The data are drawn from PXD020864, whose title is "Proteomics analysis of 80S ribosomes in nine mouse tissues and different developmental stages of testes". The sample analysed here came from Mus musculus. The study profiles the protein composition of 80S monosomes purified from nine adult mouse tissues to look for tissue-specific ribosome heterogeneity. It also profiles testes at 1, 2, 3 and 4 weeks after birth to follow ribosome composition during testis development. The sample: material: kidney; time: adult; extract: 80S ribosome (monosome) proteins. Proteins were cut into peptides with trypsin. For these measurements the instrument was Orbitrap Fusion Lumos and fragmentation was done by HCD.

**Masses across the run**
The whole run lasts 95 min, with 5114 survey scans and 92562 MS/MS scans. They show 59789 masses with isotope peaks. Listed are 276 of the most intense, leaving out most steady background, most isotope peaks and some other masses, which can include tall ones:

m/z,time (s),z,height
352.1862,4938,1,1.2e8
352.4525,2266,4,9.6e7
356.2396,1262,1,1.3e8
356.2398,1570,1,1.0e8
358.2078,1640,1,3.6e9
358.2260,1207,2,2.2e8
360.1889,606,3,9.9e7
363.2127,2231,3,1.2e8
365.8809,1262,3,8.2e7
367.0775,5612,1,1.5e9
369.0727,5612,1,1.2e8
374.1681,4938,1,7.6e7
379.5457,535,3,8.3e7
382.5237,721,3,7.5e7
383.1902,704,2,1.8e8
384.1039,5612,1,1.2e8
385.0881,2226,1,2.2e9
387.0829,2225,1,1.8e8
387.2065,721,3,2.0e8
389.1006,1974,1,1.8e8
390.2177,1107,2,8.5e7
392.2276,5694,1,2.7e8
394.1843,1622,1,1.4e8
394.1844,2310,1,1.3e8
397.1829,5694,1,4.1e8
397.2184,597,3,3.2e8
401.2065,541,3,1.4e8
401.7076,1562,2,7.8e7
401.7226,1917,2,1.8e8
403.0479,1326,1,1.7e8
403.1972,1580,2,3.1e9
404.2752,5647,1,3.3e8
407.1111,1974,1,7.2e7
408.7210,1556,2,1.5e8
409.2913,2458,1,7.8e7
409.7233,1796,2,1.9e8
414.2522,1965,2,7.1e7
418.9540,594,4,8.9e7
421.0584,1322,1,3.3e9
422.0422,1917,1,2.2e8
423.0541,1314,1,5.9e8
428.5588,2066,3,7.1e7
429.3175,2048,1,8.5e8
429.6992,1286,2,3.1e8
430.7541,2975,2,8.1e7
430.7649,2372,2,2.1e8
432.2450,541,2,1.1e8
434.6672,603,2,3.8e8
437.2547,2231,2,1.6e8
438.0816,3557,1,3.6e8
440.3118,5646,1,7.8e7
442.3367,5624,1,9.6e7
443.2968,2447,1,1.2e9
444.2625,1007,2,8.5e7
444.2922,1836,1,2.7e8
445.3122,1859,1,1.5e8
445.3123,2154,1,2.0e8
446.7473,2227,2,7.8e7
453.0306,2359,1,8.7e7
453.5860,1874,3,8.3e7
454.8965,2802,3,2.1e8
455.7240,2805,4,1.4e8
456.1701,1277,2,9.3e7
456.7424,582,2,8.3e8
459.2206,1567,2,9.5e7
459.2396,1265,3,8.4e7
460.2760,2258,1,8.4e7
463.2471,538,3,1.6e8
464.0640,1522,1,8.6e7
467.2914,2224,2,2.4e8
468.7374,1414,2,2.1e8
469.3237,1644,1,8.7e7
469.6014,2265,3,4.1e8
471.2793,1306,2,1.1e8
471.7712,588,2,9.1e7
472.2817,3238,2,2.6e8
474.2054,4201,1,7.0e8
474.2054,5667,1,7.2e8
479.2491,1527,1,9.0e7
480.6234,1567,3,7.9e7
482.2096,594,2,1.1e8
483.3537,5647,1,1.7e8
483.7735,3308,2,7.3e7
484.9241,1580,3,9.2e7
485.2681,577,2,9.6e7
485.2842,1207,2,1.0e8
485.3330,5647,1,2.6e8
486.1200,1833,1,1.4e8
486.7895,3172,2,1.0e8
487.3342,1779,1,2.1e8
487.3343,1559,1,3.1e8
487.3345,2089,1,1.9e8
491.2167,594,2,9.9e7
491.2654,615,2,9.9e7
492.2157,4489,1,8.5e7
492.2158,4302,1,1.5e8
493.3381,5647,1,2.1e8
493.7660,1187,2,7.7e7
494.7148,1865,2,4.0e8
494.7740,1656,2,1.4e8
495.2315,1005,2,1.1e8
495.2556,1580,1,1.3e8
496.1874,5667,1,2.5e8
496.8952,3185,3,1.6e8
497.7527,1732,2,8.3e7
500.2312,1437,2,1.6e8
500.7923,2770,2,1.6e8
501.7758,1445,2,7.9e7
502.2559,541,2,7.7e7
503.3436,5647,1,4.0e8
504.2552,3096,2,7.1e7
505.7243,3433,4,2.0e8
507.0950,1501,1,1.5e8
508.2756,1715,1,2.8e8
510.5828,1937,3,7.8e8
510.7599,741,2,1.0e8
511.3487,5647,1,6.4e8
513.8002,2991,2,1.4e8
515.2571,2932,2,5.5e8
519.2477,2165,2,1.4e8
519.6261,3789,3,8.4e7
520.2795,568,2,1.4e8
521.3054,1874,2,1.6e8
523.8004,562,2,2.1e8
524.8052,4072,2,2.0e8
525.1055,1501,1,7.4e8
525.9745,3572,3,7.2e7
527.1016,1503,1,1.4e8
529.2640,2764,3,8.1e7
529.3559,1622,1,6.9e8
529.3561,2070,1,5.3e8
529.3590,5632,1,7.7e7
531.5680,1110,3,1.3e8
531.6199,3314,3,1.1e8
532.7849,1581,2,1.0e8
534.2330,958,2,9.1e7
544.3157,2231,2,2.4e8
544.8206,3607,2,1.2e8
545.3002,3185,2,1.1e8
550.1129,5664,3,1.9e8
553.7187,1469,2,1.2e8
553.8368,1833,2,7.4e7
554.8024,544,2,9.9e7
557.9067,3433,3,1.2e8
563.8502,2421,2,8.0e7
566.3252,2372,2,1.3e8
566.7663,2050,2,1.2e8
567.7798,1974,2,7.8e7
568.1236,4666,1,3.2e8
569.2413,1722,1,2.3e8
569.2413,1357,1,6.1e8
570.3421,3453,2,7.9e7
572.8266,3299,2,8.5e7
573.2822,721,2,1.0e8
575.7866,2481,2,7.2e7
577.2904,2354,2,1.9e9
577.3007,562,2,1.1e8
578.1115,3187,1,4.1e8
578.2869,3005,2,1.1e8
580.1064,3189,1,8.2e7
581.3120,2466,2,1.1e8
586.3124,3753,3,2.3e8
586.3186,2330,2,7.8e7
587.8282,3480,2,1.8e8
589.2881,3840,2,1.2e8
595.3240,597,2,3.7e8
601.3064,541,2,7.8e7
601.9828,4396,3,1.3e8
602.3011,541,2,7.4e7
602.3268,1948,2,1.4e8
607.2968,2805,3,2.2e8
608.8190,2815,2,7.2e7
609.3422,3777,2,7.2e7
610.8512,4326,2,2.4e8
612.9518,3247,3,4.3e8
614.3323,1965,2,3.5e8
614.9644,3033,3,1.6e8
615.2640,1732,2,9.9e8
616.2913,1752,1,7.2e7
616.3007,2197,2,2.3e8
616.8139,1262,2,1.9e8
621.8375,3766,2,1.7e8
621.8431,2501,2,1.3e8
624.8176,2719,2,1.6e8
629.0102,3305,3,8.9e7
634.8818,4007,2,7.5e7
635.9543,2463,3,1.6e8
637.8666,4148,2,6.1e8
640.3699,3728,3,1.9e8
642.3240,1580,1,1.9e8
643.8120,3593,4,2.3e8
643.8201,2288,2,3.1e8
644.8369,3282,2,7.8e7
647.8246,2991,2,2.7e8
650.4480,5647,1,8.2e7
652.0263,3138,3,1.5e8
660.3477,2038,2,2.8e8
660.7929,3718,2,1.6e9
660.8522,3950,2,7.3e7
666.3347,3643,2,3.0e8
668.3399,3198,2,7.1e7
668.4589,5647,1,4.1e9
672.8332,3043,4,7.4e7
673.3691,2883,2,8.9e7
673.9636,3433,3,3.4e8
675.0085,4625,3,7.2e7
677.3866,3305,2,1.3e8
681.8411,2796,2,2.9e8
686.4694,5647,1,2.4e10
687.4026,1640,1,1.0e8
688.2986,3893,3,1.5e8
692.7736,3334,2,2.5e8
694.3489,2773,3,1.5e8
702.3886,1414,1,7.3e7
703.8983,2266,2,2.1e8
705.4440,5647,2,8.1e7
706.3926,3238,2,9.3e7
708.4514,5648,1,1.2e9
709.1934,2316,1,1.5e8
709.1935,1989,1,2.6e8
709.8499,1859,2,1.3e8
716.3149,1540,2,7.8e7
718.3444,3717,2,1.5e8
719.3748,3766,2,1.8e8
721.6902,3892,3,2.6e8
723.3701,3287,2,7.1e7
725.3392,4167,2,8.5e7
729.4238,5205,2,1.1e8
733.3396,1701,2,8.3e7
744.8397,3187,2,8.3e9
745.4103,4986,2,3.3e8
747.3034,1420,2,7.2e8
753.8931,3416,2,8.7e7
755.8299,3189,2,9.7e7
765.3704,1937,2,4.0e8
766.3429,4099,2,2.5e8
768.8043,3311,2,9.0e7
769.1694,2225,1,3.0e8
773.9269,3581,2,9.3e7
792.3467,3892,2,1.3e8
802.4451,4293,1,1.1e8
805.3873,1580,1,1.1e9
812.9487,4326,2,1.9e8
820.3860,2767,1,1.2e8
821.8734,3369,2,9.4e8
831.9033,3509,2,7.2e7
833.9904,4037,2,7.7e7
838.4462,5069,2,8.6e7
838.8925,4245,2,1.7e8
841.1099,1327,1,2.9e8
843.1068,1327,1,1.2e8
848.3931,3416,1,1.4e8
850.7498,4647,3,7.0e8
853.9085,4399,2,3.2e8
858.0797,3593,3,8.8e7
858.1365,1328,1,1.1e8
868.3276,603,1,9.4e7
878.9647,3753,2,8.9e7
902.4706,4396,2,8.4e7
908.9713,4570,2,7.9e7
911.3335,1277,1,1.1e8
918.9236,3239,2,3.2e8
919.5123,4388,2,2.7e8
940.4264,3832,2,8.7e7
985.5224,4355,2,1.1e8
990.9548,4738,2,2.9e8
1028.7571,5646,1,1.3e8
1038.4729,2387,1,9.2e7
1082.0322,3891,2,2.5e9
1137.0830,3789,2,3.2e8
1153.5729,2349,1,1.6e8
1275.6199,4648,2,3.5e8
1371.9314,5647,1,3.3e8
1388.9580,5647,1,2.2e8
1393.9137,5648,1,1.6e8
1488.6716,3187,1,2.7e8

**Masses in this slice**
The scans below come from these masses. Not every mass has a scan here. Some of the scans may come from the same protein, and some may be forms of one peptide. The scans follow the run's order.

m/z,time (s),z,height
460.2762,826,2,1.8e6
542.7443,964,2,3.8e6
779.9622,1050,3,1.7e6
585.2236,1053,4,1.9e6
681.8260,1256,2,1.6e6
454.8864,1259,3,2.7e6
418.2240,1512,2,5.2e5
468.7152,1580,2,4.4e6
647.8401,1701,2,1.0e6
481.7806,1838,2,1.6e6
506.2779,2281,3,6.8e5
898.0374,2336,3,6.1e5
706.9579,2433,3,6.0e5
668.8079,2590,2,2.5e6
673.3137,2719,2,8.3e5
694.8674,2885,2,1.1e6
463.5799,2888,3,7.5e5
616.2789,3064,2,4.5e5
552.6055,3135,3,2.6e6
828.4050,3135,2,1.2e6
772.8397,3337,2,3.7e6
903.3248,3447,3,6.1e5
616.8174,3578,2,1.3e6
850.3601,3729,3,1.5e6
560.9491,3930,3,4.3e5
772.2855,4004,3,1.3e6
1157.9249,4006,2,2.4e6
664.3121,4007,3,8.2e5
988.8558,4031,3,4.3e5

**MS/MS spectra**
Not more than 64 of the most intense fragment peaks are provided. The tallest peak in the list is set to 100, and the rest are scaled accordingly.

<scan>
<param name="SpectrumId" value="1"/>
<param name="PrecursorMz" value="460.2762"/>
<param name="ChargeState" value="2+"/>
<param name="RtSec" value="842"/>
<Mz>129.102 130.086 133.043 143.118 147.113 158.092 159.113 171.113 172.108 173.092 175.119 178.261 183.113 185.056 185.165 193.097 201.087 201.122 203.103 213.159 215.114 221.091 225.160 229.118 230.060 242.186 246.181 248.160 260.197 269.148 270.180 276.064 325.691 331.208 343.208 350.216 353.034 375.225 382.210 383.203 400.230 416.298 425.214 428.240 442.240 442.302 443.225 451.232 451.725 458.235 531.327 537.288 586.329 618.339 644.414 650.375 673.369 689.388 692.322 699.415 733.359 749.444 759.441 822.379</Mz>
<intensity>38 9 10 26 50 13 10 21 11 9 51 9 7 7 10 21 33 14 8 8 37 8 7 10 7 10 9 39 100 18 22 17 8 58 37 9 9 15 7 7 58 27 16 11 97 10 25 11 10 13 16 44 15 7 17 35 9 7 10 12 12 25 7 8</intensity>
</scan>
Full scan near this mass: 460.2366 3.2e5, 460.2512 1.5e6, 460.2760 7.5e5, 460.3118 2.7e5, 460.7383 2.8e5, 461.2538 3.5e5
Ions assigned:
y1+	175.119
y3+	400.230
y4+	537.288
y4++	269.148
y5+	650.375
y5++	325.691
y6+	749.444
y6++	375.225
b2+	171.113
b3+	270.180
y1-NH3+	158.092
y3-NH3+	383.203
a2+	143.118
a3+	242.186
internal-VLH	350.216
Potential peptides:
  GIVLHPQR (prob. 0.95)
Protein: Low-density lipoprotein receptor-related protein 2 (Lrp2, A2ARV4)
Likely interfering peptide: GYLKDPAR, 2+, precursor 460.25. Ions: b2+ 221.091, y3+ 343.208, y4+ 458.235, y5+ 586.329, y6+ 699.415

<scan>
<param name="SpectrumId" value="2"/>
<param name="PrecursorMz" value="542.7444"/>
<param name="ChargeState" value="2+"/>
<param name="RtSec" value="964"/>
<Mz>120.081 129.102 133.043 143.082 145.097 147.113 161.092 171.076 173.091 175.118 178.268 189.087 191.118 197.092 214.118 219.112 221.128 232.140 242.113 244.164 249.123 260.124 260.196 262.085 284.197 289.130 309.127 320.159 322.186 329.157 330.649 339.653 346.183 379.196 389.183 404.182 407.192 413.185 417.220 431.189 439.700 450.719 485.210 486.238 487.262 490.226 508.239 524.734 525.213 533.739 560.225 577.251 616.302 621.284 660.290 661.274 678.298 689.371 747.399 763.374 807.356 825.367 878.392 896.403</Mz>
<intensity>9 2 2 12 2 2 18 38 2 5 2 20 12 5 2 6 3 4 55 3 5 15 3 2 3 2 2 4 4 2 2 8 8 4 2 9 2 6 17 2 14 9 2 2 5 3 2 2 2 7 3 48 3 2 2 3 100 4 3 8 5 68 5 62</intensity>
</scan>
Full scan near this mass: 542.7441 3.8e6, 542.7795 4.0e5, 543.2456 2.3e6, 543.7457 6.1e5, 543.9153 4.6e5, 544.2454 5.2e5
Ions assigned:
y1+	175.118
y2+	232.140
y3+	346.183
y4+	417.220
y5+	577.251
y5++	289.130
y6+	678.298
y6++	339.653
y7+	825.367
y7++	413.185
y8+	896.403
b2+	189.087
b3+	260.124
b4+	407.192
b5+	508.239
y3-NH3+	329.157
y5-NH3+	560.225
y6-H2O+	660.290
y6-NH3+	661.274
y6-H2O++	330.649
y7-H2O+	807.356
y7-H2O++	404.182
y8-H2O+	878.392
y8-H2O++	439.700
b2-H2O+	171.076
b3-H2O+	242.113
b4-H2O+	389.183
b5-H2O+	490.226
a2+	161.092
a4+	379.196
parent-H2O++	533.739
internal-TA-CO	145.097
internal-TA	173.091
internal-AF-CO	191.118
internal-AF	219.112
internal-FT-CO	221.128
internal-FT	249.123
internal-TC(cam)	262.085
internal-TAF	320.159
imm F	120.081
imm C(cam)	133.043
Potential peptides:
  STAFTC(cam)ANGR (prob. 0.99)
Protein: Low-density lipoprotein receptor-related protein 2 (Lrp2, A2ARV4)

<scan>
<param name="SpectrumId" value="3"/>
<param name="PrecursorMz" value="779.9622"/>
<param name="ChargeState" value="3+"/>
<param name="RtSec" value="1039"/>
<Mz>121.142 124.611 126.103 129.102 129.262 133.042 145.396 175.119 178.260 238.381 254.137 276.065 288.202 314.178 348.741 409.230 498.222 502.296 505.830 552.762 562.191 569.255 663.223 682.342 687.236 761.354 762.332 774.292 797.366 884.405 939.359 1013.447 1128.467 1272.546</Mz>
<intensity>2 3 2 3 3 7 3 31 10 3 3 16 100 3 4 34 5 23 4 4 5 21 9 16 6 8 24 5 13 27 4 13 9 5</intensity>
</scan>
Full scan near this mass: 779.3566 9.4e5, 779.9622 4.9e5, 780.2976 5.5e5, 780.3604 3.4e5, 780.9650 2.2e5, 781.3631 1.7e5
Ions assigned:
y1+	175.119
y3+	409.230
y4+	569.255
y5+	682.342
y6+	797.366
y7+	884.405
y8+	1013.447
y9+	1128.467
y16++	939.359
b2+	276.065
b10++	562.191
b12++	663.223
y8-H2O++	498.222
b6-NH3+	687.236
a1+	133.042
parent-NH3+++	774.292
Potential peptides:
  C(cam)DGQKDC(cam)SDGSDESDLC(cam)PHR (prob. 0.99)
Protein: Low-density lipoprotein receptor-related protein 2 (Lrp2, A2ARV4)

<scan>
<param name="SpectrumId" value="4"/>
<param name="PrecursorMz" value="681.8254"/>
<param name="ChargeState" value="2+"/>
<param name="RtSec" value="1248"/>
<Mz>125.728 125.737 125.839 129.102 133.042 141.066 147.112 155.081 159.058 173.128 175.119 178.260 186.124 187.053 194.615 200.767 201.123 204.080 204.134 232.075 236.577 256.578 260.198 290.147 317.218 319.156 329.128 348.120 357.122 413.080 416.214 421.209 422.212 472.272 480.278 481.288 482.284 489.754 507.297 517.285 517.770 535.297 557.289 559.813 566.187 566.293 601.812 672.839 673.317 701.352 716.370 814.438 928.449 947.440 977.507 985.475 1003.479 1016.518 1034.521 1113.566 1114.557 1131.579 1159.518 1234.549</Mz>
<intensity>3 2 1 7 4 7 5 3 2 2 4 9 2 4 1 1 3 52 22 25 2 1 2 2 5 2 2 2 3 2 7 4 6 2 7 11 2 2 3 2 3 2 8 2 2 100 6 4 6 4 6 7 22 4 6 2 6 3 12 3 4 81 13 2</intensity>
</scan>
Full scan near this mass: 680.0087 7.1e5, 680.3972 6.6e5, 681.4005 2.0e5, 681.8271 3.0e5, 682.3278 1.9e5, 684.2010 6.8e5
Ions assigned:
y1+	147.112
y2+	204.134
y4+	416.214
y6+	701.352
y7+	814.438
y8+	977.507
y9+	1034.521
y9++	517.770
y10+	1131.579
y10++	566.293
y11++	601.812
b2+	232.075
b3+	329.128
b8+	947.440
b10+	1159.518
y1-H2O+	129.102
y2-H2O+	186.124
y9-H2O+	1016.518
y10-H2O+	1113.566
y10-NH3+	1114.557
y10-H2O++	557.289
a1+	133.042
a2+	204.080
parent-NH3++	673.317
internal-PG	155.081
internal-PGYIRE	716.370
Potential peptides:
  C(cam)APGYIREPDGK (prob. 0.99)
Protein: Low-density lipoprotein receptor-related protein 2 (Lrp2, A2ARV4)

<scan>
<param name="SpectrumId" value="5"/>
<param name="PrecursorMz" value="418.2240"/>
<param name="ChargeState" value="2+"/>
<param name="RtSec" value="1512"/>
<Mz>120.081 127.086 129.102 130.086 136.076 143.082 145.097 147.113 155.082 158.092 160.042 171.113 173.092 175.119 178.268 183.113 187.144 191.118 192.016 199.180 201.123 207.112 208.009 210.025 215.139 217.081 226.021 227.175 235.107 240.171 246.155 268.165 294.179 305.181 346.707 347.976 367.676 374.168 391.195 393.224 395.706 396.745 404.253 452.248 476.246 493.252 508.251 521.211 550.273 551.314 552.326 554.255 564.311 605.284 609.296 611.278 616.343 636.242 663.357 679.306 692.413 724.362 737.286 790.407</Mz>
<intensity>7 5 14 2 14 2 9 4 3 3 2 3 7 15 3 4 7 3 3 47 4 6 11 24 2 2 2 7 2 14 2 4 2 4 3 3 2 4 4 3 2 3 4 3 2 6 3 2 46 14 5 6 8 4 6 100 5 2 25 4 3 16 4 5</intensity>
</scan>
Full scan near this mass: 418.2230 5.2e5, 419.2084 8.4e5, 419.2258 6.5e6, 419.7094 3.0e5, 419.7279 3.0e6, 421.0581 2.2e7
Ions assigned:
y1+	175.119
y4+	493.252
y5+	550.273
y6+	663.357
b2+	173.092
y1-NH3+	158.092
b2-H2O+	155.082
b3-H2O+	268.165
a2+	145.097
imm F	120.081
Potential peptides:
  ATLGGNFR (prob. 0.70)
  something else (prob. 0.30)
Protein: Low-density lipoprotein receptor-related protein 2 (Lrp2, A2ARV4), if the peptide is right

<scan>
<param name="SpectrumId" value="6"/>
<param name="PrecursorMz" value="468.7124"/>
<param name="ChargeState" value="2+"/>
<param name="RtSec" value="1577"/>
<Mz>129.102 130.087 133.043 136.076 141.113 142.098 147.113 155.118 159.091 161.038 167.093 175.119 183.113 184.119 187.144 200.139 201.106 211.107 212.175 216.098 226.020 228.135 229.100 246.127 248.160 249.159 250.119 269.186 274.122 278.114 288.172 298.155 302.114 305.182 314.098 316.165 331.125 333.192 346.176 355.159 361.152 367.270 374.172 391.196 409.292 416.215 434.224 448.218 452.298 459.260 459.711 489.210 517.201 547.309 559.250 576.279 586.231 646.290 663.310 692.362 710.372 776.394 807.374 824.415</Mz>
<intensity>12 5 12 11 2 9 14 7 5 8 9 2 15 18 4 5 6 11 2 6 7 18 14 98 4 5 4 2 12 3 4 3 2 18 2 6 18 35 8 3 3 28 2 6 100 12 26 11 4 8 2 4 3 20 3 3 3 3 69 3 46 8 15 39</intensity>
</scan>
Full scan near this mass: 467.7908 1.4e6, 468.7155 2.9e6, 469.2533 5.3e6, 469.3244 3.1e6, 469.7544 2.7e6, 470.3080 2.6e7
Ions assigned:
y1+	147.113
y2+	333.192
y3+	448.218
y4+	576.279
y5+	663.310
y6+	776.394
b2+	274.122
b3+	361.152
b4+	489.210
y1-H2O+	129.102
y1-NH3+	130.087
y2-NH3+	316.165
y4-NH3+	559.250
b5-H2O+	586.231
a1+	133.043
a2+	246.127
parent-H2O++	459.711
internal-SQD	331.125
internal-SQDW	517.201
imm W	159.091
Potential peptides:
  C(cam)ISQDWK (prob. 0.90)
Protein: Low-density lipoprotein receptor-related protein 2 (Lrp2, A2ARV4)
Likely interfering peptide: LNYIEGTK, 2+, precursor 469.25. Ions: b2+ 228.135, y2+ 248.160, y3+ 305.182, b3+ 391.196, y4+ 434.224, y5+ 547.309, y6+ 710.372, y7+ 824.415

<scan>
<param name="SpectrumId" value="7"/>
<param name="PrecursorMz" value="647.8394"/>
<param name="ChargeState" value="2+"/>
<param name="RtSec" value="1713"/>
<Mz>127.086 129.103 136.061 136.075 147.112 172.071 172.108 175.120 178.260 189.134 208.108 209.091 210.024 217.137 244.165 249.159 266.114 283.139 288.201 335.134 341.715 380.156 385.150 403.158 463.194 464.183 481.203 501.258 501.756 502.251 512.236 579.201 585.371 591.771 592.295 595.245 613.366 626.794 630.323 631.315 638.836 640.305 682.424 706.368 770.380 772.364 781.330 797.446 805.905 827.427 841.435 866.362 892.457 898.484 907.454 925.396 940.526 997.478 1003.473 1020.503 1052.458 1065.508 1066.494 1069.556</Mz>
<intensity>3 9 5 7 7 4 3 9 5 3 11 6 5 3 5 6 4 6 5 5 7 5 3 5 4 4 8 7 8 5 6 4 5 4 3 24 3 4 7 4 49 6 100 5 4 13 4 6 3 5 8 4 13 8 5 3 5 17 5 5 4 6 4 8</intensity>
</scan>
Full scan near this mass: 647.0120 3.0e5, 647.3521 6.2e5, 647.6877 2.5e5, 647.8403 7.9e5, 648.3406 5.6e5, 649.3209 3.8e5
Ions assigned:
y1+	175.120
y2+	288.201
y5+	585.371
y6+	682.424
y6++	341.715
y7+	797.446
y8+	898.484
y10+	1069.556
b3+	283.139
b2-H2O+	208.108
b2-NH3+	209.091
b3-NH3+	266.114
b4-NH3+	380.156
b5-NH3+	481.203
b6-H2O+	595.245
parent-H2O++	638.836
internal-GN	172.071
Potential peptides:
  QPGNTDPPTVIR (prob. 0.99)
Protein: Low-density lipoprotein receptor-related protein 2 (Lrp2, A2ARV4)

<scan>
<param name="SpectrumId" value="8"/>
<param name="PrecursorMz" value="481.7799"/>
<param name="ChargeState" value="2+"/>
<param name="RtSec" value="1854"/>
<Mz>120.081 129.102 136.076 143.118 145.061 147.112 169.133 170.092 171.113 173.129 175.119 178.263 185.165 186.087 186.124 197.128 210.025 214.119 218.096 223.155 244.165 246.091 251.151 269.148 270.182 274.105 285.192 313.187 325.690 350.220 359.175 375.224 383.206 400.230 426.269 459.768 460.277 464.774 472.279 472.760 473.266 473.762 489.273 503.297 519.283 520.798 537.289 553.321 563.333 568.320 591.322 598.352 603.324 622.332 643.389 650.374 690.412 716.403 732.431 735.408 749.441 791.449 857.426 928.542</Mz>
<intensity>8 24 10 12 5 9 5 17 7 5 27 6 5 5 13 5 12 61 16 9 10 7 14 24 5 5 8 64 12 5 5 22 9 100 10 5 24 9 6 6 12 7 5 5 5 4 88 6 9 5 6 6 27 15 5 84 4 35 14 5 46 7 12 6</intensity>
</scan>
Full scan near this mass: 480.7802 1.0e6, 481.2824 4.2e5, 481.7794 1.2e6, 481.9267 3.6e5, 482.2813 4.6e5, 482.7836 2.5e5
Compared with scan 1, this peptide measures about 43.01 Da heavier. Shared peaks include that scan's y1+, y3+, y4+, y4++, y5+, y5++, y6+ and y6++. Shifted by that mass: scan 1's b2+ to 214.119, b3+ to 313.187.
Ions assigned:
y1+	175.119
y3+	400.230
y4+	537.289
y4++	269.148
y5+	650.374
y5++	325.690
y6+	749.441
y6++	375.224
b2+	214.119
b3+	313.187
b4+	426.269
b5+	563.333
y3-NH3+	383.206
y4-H2O+	519.283
a2+	186.124
a3+	285.192
parent-NH3++	473.266
internal-LH-CO	223.155
internal-LH	251.151
internal-VLH	350.220
Potential peptides:
  (carb)-GIVLHPQR (prob. 0.90)
Protein: Low-density lipoprotein receptor-related protein 2 (Lrp2, A2ARV4)

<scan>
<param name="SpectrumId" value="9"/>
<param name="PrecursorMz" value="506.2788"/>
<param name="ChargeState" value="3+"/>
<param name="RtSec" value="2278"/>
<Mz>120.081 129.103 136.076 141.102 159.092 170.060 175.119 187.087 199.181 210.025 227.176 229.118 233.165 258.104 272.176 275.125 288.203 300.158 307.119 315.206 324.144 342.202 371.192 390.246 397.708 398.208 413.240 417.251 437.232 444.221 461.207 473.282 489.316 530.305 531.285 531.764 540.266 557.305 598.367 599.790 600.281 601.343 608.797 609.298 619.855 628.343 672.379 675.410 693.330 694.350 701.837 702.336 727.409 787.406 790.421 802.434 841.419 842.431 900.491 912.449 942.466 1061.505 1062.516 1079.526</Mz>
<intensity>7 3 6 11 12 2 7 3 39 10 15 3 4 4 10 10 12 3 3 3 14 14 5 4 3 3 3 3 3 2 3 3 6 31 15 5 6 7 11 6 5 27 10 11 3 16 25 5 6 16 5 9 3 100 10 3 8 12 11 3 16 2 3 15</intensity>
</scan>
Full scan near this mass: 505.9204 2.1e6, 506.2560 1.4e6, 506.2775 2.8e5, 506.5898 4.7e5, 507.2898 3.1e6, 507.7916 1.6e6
Ions assigned:
y3+	390.246
y4+	489.316
y6+	790.421
b4+	444.221
b5+	557.305
b6+	628.343
b7+	727.409
b8+	842.431
y1-H2O+	129.103
imm W	159.092
Potential peptides:
  RAESLAVDWVSRK (prob. 0.90)
Protein: Low-density lipoprotein receptor-related protein 2 (Lrp2, A2ARV4)

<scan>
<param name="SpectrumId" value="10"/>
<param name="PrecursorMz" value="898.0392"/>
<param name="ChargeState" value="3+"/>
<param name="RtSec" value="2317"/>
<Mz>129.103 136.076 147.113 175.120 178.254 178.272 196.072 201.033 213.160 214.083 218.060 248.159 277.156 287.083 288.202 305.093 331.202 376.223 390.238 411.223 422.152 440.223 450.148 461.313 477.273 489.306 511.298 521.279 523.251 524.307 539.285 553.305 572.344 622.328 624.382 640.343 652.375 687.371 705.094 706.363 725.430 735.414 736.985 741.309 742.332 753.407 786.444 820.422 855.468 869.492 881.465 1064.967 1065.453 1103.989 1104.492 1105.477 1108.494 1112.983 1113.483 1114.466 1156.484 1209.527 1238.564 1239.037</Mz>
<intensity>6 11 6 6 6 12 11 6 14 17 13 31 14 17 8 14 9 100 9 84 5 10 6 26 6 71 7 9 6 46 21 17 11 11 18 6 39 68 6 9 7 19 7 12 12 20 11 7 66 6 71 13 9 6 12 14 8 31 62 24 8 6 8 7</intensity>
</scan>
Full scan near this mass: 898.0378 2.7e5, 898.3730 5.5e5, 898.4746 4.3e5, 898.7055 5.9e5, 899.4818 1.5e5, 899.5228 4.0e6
Ions assigned:
y1+	147.113
y2+	248.159
y4+	521.279
y6+	706.363
y9+	1108.494
y10+	1209.527
y18++	1112.983
b2+	218.060
b3+	305.093
y1-H2O+	129.103
y18-H2O++	1103.989
b3-H2O+	287.083
b4-H2O+	450.148
imm Y	136.076
y18-H2O++ iso1	1104.492
y18++ iso1	1113.483
Potential peptides:
  GC(cam)SYPPC(cam)RDDQFTC(cam)QNGQC(cam)ITK (prob. 0.90)
Protein: Low-density lipoprotein receptor-related protein 2 (Lrp2, A2ARV4)

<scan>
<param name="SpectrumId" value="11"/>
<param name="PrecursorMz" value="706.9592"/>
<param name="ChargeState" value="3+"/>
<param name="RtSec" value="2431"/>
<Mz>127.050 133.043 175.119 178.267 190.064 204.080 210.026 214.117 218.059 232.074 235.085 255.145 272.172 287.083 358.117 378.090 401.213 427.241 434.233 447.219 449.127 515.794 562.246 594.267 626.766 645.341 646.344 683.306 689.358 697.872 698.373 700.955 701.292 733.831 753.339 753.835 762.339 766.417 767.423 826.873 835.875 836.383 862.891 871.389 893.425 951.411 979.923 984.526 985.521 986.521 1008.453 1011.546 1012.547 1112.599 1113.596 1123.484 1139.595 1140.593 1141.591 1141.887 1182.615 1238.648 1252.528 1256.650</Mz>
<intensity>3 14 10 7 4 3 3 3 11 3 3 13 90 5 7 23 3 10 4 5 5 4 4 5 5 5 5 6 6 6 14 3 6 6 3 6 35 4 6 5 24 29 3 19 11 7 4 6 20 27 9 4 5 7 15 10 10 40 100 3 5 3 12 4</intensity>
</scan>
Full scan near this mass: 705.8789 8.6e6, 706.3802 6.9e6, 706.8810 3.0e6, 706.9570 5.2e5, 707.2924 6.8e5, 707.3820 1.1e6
Ions assigned:
y1+	175.119
y4+	434.233
y5+	594.267
y8+	893.425
y8++	447.219
y9+	1008.453
y10+	1123.484
y10++	562.246
y11+	1252.528
y11++	626.766
y12++	683.306
y13++	733.831
y14++	762.339
y15++	835.875
y16++	871.389
y17++	951.411
y18++	979.923
b2+	218.059
b3+	378.090
b4+	449.127
y14-H2O++	753.339
y14-NH3++	753.835
y15-H2O++	826.873
y16-NH3++	862.891
a1+	133.043
a2+	190.064
parent-H2O+++	700.955
parent-NH3+++	701.292
y15++ iso1	836.383
Potential peptides:
  C(cam)GC(cam)AFGTLEDDGKNC(cam)ATSR (prob. 0.99)
Protein: Low-density lipoprotein receptor-related protein 2 (Lrp2, A2ARV4)

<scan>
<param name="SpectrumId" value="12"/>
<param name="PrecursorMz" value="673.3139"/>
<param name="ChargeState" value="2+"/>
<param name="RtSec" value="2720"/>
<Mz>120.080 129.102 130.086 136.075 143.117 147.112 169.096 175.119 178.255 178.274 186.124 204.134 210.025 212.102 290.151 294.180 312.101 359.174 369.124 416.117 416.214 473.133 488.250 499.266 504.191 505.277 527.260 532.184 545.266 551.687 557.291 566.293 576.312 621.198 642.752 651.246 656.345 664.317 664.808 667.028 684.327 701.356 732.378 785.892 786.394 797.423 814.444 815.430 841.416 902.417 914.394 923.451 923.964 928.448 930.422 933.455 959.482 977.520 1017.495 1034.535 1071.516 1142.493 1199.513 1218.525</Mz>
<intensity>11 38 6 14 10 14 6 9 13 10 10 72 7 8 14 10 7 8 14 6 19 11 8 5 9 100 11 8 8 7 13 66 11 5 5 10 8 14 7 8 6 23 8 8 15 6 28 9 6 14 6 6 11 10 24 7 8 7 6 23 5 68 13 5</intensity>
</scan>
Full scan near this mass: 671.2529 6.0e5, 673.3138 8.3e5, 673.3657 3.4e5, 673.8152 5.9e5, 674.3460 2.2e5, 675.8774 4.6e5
Against scan 4, the neutral mass is about 17.02 Da lighter. The peaks in common include scan 4's y1+, y2+, y4+, y6+, y7+, y8+, y9+ and y10++. Moved by the same mass: scan 4's b3+ to 312.101, b8+ to 930.422, b10+ to 1142.493.
Ions assigned:
y1+	147.112
y2+	204.134
y4+	416.214
y5+	545.266
y6+	701.356
y7+	814.444
y8+	977.520
y9+	1034.535
y10++	566.293
b3+	312.101
b4+	369.124
b5+	532.184
b8+	930.422
b10+	1142.493
b11+	1199.513
y1-H2O+	129.102
y1-NH3+	130.086
y2-H2O+	186.124
y6-NH3+	684.327
y7-NH3+	797.423
y8-H2O+	959.482
y9-NH3+	1017.495
y10-H2O++	557.291
a5+	504.191
a8+	902.417
parent-H2O++	664.317
parent-NH3++	664.808
internal-AP	169.096
imm Y	136.075
Potential peptides:
  C(pyrocam)APGYIREPDGK (prob. 0.75)
  something else (prob. 0.25)
Protein: Low-density lipoprotein receptor-related protein 2 (Lrp2, A2ARV4), if the peptide is right

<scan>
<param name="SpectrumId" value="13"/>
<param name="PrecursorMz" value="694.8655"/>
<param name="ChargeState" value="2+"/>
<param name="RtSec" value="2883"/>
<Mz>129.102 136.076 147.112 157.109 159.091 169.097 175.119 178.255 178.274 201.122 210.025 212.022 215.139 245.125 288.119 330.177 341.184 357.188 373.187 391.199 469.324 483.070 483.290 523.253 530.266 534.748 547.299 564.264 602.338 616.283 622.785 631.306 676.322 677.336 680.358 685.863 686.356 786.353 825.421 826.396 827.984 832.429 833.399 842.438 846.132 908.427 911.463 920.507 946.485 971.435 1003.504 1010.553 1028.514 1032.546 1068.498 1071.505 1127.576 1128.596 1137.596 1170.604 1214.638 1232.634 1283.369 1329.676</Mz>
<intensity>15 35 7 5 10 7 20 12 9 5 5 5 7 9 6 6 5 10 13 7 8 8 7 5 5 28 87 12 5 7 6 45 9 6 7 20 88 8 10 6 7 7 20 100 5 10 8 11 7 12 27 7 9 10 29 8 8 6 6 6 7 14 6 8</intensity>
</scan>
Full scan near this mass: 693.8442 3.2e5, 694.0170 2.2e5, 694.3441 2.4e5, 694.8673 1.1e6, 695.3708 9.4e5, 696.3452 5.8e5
Ions assigned:
y1+	175.119
y4+	547.299
y7+	832.429
y9+	1032.546
y11+	1232.634
b3+	357.188
b8+	842.438
b9+	1028.514
b10+	1127.576
y1-H2O+	157.109
y2-NH3+	245.125
y4-NH3+	530.266
parent-H2O++	685.863
parent-NH3++	686.356
internal-SL	201.122
internal-AES	288.119
internal-WVS	373.187
imm W	159.091
Potential peptides:
  RAESLAVDWVSR (prob. 0.99)
Protein: Low-density lipoprotein receptor-related protein 2 (Lrp2, A2ARV4)

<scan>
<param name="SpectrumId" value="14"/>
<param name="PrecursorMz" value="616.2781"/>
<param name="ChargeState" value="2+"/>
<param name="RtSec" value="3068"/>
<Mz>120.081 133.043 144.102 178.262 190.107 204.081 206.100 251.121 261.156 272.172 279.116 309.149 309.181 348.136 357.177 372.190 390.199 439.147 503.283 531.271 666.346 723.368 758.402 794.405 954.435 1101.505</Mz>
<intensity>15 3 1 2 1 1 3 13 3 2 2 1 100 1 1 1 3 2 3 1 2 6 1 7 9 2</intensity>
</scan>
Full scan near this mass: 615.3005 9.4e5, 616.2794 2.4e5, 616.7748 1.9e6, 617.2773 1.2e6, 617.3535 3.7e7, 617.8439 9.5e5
Ions assigned:
y2+	272.172
y4+	531.271
y6+	758.402
a1+	133.043
Potential peptides:
  C(cam)Q(-nh3)TTNIC(cam)VPR (prob. 0.35)
  something else (prob. 0.65)
Protein: Low-density lipoprotein receptor-related protein 2 (Lrp2, A2ARV4), if the peptide is right

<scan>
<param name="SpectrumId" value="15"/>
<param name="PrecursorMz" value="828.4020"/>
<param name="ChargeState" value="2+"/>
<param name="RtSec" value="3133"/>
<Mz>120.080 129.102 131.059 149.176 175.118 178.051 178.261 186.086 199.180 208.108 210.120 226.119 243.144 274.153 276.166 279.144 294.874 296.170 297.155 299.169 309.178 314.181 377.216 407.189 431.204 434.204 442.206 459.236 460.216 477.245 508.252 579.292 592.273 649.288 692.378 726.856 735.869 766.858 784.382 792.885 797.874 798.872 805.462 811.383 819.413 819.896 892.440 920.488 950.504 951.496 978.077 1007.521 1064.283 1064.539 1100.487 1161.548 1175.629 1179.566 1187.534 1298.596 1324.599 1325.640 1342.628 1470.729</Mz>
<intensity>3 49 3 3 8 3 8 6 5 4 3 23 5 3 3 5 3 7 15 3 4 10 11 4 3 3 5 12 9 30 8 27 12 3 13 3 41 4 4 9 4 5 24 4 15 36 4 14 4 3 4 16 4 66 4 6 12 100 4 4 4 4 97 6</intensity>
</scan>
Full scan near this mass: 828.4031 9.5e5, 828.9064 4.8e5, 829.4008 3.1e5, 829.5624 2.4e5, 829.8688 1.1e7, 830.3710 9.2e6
Ions assigned:
y1+	175.118
y2+	276.166
y3+	377.216
y4+	508.252
y5+	579.292
y6+	692.378
y7+	805.462
y8+	920.488
y9+	1007.521
y10+	1064.539
y11+	1179.566
y12+	1342.628
y13+	1470.729
y13++	735.869
y14++	792.885
b2+	186.086
b3+	314.181
b4+	477.245
b5+	592.273
b6+	649.288
y11-H2O+	1161.548
y12-H2O+	1324.599
y13-H2O++	726.856
y14-NH3++	784.382
b3-H2O+	296.170
b3-NH3+	297.155
b4-H2O+	459.236
b4-NH3+	460.216
parent-H2O++	819.413
parent-NH3++	819.896
internal-NK	243.144
internal-KYD	407.189
Potential peptides:
  ANKYDGSDLIAMTTR (prob. 0.99)
Protein: Low-density lipoprotein receptor-related protein 2 (Lrp2, A2ARV4)

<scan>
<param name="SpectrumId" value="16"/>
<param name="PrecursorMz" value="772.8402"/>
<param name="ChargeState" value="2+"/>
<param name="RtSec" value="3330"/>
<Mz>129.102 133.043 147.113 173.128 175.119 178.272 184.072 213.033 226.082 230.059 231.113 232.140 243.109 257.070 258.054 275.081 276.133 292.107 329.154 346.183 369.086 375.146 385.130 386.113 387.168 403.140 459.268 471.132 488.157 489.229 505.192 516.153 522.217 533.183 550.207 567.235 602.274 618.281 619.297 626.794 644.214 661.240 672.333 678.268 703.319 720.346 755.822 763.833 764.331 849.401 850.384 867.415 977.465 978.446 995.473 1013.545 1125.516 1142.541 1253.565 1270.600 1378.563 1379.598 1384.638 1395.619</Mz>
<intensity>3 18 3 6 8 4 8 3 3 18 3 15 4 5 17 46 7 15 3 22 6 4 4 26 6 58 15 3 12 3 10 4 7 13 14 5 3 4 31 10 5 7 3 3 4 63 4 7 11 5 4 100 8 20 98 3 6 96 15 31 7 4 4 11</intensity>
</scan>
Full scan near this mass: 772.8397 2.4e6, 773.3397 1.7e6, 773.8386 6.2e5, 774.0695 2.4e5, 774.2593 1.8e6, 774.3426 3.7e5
Ions assigned:
y1+	175.119
y2+	232.140
y3+	346.183
y4+	459.268
y5+	619.297
y6+	720.346
y7+	867.415
y8+	995.473
y9+	1142.541
y10+	1270.600
y11+	1384.638
b2+	275.081
b3+	403.140
b4+	550.207
b5+	678.268
y3-NH3+	329.154
y5-NH3+	602.274
y6-NH3+	703.319
y7-H2O+	849.401
y7-NH3+	850.384
y8-H2O+	977.465
y8-NH3+	978.446
y9-NH3+	1125.516
y10-NH3+	1253.565
y10-H2O++	626.794
b2-H2O+	257.070
b2-NH3+	258.054
b3-H2O+	385.130
b3-NH3+	386.113
b4-NH3+	533.183
b5-NH3+	661.240
a1+	133.043
a3+	375.146
a4+	522.217
parent-H2O++	763.833
parent-NH3++	764.331
internal-NQ	243.109
internal-QF	276.133
Potential peptides:
  C(cam)NQFQFTC(cam)LNGR (prob. 0.99)
Protein: Low-density lipoprotein receptor-related protein 2 (Lrp2, A2ARV4)

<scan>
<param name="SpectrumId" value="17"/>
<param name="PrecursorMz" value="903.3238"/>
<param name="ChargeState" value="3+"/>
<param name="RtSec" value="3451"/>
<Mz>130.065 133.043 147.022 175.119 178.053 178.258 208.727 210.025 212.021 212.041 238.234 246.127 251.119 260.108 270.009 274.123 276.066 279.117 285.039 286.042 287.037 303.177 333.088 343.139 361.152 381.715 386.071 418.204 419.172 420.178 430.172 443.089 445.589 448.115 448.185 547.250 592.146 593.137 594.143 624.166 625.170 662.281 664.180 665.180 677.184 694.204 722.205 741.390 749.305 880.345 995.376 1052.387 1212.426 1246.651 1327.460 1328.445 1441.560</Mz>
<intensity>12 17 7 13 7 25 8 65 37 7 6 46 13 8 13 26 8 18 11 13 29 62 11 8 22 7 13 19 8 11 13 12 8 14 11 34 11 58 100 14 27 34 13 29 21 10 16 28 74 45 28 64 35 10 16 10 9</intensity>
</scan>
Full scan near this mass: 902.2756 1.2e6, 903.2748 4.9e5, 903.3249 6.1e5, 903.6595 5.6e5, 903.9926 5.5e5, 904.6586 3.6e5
Ions assigned:
y1+	175.119
y2+	303.177
y3+	418.204
y4+	547.250
y5+	662.281
y6+	749.305
y7+	880.345
y8+	995.376
y9+	1052.387
y10+	1212.426
y11+	1327.460
b2+	274.123
b3+	361.152
b4+	448.185
b3-H2O+	343.139
b4-H2O+	430.172
a1+	133.043
a2+	246.127
internal-VC(cam)	260.108
internal-C(cam)D	276.066
internal-C(cam)DG	333.088
internal-C(cam)DGD	448.115
Potential peptides:
  C(cam)ISSSWVC(cam)DGDNDC(cam)GDMSDEDQR (prob. 0.99)
Protein: Low-density lipoprotein receptor-related protein 2 (Lrp2, A2ARV4)

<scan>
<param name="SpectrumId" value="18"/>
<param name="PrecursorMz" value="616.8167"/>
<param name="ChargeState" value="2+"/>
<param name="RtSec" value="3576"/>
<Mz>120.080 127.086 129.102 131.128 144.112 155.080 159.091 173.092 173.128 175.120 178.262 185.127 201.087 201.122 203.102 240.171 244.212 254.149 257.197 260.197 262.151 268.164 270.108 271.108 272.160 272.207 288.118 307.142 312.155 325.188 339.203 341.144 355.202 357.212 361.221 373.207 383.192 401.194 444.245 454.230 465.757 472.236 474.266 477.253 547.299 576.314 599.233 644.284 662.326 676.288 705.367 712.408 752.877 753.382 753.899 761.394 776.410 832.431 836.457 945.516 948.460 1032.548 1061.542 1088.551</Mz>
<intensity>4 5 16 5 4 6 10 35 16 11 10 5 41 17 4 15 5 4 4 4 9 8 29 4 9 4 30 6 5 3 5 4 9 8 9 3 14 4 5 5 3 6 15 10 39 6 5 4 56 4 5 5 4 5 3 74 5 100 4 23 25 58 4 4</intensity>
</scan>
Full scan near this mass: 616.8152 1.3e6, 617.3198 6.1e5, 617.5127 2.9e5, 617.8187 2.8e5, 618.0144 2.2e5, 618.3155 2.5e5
Against scan 13, the neutral mass is about 156.10 Da lighter. The peaks in common include that scan's y1+, y4+, y7+ and y9+. Shifted by that mass: scan 13's b3+ to 201.087 (b2+ here).
Ions assigned:
y1+	175.120
y2+	262.151
y3+	361.221
y4+	547.299
y5+	662.326
y6+	761.394
y7+	832.431
y8+	945.516
y9+	1032.548
b2+	201.087
b3+	288.118
b5+	472.236
b3-H2O+	270.108
b4-H2O+	383.192
b5-H2O+	454.230
a2+	173.092
a5+	444.245
internal-SL-CO	173.128
internal-LA	185.127
internal-SL	201.122
internal-SLA-H2O	254.149
internal-SLA	272.160
imm W	159.091
Potential peptides:
  AESLAVDWVSR (prob. 0.99)
Protein: Low-density lipoprotein receptor-related protein 2 (Lrp2, A2ARV4)

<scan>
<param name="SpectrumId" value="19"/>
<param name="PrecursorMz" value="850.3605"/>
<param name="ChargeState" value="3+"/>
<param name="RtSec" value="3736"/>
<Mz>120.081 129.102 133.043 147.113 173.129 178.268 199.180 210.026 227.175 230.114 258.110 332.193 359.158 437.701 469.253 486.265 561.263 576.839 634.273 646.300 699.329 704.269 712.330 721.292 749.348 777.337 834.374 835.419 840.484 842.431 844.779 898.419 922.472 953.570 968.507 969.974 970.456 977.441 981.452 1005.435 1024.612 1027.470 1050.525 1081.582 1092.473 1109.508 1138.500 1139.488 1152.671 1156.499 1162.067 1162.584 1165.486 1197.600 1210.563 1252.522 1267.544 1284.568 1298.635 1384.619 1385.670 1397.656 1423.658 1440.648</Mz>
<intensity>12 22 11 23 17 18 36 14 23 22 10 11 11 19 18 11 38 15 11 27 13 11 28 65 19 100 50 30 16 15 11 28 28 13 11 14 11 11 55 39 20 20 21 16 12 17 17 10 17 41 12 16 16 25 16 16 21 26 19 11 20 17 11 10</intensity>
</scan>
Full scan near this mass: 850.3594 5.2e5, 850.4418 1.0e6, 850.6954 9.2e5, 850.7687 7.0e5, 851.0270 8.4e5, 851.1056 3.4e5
Ions assigned:
y1+	147.113
y5+	561.263
y6+	721.292
y7+	834.374
y8+	981.452
y9+	1109.508
y10+	1210.563
y12+	1384.619
y19++	1139.488
b4+	486.265
b5+	646.300
b6+	777.337
b7++	437.701
b8+	1005.435
y1-H2O+	129.102
y6-NH3+	704.269
y9-NH3+	1092.473
a6+	749.348
a8+	977.441
imm F	120.081
imm C(cam)	133.043
Potential peptides:
  DRTLC(cam)MPMC(cam)SSTQFLC(cam)GNNEK (prob. 0.99)
Protein: Low-density lipoprotein receptor-related protein 2 (Lrp2, A2ARV4)

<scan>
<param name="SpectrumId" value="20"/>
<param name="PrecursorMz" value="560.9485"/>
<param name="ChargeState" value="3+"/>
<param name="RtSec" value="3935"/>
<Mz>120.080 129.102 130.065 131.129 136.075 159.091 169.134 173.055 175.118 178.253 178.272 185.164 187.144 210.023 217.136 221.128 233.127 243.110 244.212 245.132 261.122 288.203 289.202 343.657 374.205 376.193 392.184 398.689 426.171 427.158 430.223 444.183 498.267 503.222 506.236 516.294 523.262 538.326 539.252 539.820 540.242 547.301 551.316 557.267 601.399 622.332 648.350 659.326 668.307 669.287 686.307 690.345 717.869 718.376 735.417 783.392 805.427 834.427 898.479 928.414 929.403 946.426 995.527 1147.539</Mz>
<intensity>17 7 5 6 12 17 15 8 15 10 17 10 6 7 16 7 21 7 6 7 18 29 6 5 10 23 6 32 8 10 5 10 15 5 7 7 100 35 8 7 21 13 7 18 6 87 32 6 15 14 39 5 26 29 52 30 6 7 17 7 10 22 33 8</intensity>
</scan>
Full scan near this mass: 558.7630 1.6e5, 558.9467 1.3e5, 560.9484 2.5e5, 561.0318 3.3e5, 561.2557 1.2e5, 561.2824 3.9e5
Ions assigned:
y1+	175.118
y3+	376.193
y4+	523.262
y5+	622.332
y6+	735.417
y7+	898.479
y8+	995.527
y8++	498.267
b2+	243.110
b4+	444.183
b5+	557.267
b6+	686.307
b8+	946.426
y4-NH3+	506.236
b4-H2O+	426.171
b4-NH3+	427.158
b5-H2O+	539.252
b5-NH3+	540.242
b6-H2O+	668.307
b6-NH3+	669.287
b8-H2O+	928.414
b8-NH3+	929.403
internal-PY-CO	233.127
internal-PY	261.122
internal-PYL	374.205
imm F	120.080
imm Y	136.075
Potential peptides:
  QNSNIEPYLVFSNR (prob. 0.99)
Protein: Low-density lipoprotein receptor-related protein 2 (Lrp2, A2ARV4)

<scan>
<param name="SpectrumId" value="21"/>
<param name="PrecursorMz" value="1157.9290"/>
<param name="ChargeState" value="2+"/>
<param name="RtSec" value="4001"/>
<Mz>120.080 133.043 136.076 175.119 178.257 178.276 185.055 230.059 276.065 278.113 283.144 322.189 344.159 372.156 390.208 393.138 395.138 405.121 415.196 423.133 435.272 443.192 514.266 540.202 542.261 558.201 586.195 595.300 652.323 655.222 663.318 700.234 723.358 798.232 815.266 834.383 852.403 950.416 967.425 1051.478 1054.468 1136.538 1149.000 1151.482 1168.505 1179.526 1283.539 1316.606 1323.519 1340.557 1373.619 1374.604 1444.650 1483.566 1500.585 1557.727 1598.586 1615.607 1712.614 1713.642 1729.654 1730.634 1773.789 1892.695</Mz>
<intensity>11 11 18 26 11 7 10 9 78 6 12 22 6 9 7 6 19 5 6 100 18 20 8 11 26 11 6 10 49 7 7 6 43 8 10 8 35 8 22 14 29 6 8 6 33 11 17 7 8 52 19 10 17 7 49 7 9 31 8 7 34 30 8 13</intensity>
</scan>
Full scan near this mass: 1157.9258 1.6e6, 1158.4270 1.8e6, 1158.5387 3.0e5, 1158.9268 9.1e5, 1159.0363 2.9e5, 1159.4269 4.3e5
Ions assigned:
y1+	175.119
y2+	322.189
y3+	435.272
y4+	595.300
y5+	652.323
y6+	723.358
y7+	852.403
y8+	967.425
y9+	1054.468
y10+	1168.505
y11+	1283.539
y12+	1340.557
y13+	1500.585
y14+	1615.607
y15+	1729.654
y16+	1892.695
b2+	276.065
b3+	423.133
b4+	586.195
b5+	700.234
b6+	815.266
y7-H2O+	834.383
y8-NH3+	950.416
y10-NH3+	1151.482
y12-NH3+	1323.519
y13-NH3+	1483.566
y14-NH3+	1598.586
y15-NH3+	1712.614
b3-H2O+	405.121
b6-NH3+	798.232
a1+	133.043
a3+	395.138
a4+	558.201
internal-YN	278.113
internal-YND	393.138
imm F	120.080
imm Y	136.076
Potential peptides:
  C(cam)DFYNDC(cam)GDNSDEAGC(cam)LFR (prob. 0.99)
Protein: Low-density lipoprotein receptor-related protein 2 (Lrp2, A2ARV4)

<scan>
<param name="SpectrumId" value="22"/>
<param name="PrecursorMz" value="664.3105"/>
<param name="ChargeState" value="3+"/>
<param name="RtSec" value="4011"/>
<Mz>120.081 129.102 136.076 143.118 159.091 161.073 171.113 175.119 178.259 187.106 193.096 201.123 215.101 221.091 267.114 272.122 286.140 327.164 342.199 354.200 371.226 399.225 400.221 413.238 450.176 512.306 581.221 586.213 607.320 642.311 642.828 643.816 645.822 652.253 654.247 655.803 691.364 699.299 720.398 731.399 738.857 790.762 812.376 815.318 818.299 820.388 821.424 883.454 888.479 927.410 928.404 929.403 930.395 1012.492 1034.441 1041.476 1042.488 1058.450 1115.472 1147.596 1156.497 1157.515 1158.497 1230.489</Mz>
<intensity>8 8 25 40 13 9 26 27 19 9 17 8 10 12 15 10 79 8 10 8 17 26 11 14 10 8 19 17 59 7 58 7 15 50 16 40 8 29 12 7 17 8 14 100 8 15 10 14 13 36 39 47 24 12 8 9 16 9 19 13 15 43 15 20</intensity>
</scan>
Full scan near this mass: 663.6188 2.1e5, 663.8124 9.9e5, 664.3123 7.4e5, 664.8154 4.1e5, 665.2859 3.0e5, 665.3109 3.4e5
Ions assigned:
y1+	175.119
y8+	888.479
y11++	645.822
y12++	738.857
y13++	820.388
b2+	221.091
y3-H2O+	399.225
y3-NH3+	400.221
a2+	193.096
imm Y	136.076
imm W	159.091
Potential peptides:
  GYMYWTDWGTNAKIER (prob. 0.90)
Protein: Low-density lipoprotein receptor-related protein 2 (Lrp2, A2ARV4)

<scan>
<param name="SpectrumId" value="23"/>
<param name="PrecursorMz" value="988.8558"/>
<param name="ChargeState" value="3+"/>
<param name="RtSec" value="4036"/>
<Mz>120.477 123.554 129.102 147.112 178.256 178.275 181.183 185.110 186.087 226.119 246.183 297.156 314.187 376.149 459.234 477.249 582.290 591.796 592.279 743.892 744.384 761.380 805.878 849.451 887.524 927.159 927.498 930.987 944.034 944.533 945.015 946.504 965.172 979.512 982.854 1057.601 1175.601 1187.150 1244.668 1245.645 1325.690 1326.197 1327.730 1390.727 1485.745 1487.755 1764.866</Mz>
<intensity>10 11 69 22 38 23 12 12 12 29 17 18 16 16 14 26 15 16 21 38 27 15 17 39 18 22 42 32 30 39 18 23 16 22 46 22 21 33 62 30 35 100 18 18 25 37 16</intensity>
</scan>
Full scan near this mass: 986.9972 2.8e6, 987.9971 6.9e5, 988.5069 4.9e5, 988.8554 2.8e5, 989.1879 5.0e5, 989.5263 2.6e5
Relative to scan 15, this peptide measures about 1308.76 Da heavier. The peaks in common include that scan's b2+, b3+, b4+ and b5+.
Ions assigned:
y1+	147.112
y2+	246.183
y9+	887.524
y13+	1327.730
y18++	944.533
y20++	1057.601
y23++	1187.150
y24++	1244.668
y25++	1326.197
y26+++	927.159
y27+++	965.172
b2+	186.087
b3+	314.187
b4+	477.249
b5+	592.279
y1-H2O+	129.102
b3-NH3+	297.156
b4-H2O+	459.234
parent-H2O+++	982.854
y26+++ iso1	927.498
Potential peptides:
  ANKYDGSDLIAMTTRLPTQ(deam)PSGISTVVK (prob. 0.65)
  ANKYDGSDLIAMTTRLPTQPSGISTVVK selected as M+1 (prob. 0.25)
Protein: Low-density lipoprotein receptor-related protein 2 (Lrp2, A2ARV4)

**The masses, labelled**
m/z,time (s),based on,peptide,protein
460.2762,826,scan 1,GIVLHPQR,Lrp2
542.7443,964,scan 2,STAFTC(cam)ANGR,Lrp2
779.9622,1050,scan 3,C(cam)DGQKDC(cam)SDGSDESDLC(cam)PHR,Lrp2
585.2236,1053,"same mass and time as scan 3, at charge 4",C(cam)DGQKDC(cam)SDGSDESDLC(cam)PHR,Lrp2
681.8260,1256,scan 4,C(cam)APGYIREPDGK,Lrp2
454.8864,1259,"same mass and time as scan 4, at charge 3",C(cam)APGYIREPDGK,Lrp2
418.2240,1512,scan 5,ATLGGNFR (uncertain),"Lrp2, if the peptide is right"
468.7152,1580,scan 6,C(cam)ISQDWK,Lrp2
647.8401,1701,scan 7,QPGNTDPPTVIR,Lrp2
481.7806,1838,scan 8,(carb)-GIVLHPQR,Lrp2
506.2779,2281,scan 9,RAESLAVDWVSRK,Lrp2
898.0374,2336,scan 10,GC(cam)SYPPC(cam)RDDQFTC(cam)QNGQC(cam)ITK,Lrp2
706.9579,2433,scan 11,C(cam)GC(cam)AFGTLEDDGKNC(cam)ATSR,Lrp2
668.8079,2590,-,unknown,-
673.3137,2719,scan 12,C(pyrocam)APGYIREPDGK (uncertain),"Lrp2, if the peptide is right"
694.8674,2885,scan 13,RAESLAVDWVSR,Lrp2
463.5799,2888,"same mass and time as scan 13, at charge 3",RAESLAVDWVSR,Lrp2
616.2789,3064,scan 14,C(cam)Q(-nh3)TTNIC(cam)VPR (only a guess),"Lrp2, if the peptide is right"
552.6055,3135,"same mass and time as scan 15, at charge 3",ANKYDGSDLIAMTTR,Lrp2
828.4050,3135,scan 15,ANKYDGSDLIAMTTR,Lrp2
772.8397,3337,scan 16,C(cam)NQFQFTC(cam)LNGR,Lrp2
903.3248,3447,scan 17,C(cam)ISSSWVC(cam)DGDNDC(cam)GDMSDEDQR,Lrp2
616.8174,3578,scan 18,AESLAVDWVSR,Lrp2
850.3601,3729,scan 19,DRTLC(cam)MPMC(cam)SSTQFLC(cam)GNNEK,Lrp2
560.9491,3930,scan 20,QNSNIEPYLVFSNR,Lrp2
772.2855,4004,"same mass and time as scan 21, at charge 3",C(cam)DFYNDC(cam)GDNSDEAGC(cam)LFR,Lrp2
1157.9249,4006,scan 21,C(cam)DFYNDC(cam)GDNSDEAGC(cam)LFR,Lrp2
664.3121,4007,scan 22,GYMYWTDWGTNAKIER,Lrp2
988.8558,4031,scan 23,ANKYDGSDLIAMTTRLPTQ(deam)PSGISTVVK (uncertain),Lrp2

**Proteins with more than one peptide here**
- Scans 1, 2, 3, 4, 6, 7, 8, 9, 10, 11, 13, 15, 16, 17, 18, 19, 20, 21, 22 and 23: 19 peptides of Low-density lipoprotein receptor-related protein 2 (Lrp2, A2ARV4). These scans cover residues 2307-2318, 2369-2387, 2520-2535, 2619-2646, 2701-2719, 2744-2753, 2761-2779, 2920-2942, 3028-3049, 3180-3191, 3195-3208, 3273-3285, 3327-3334, 3506-3526 and 3534-3553 of its 4660 residues. Scans 5, 12 and 14 may belong here too.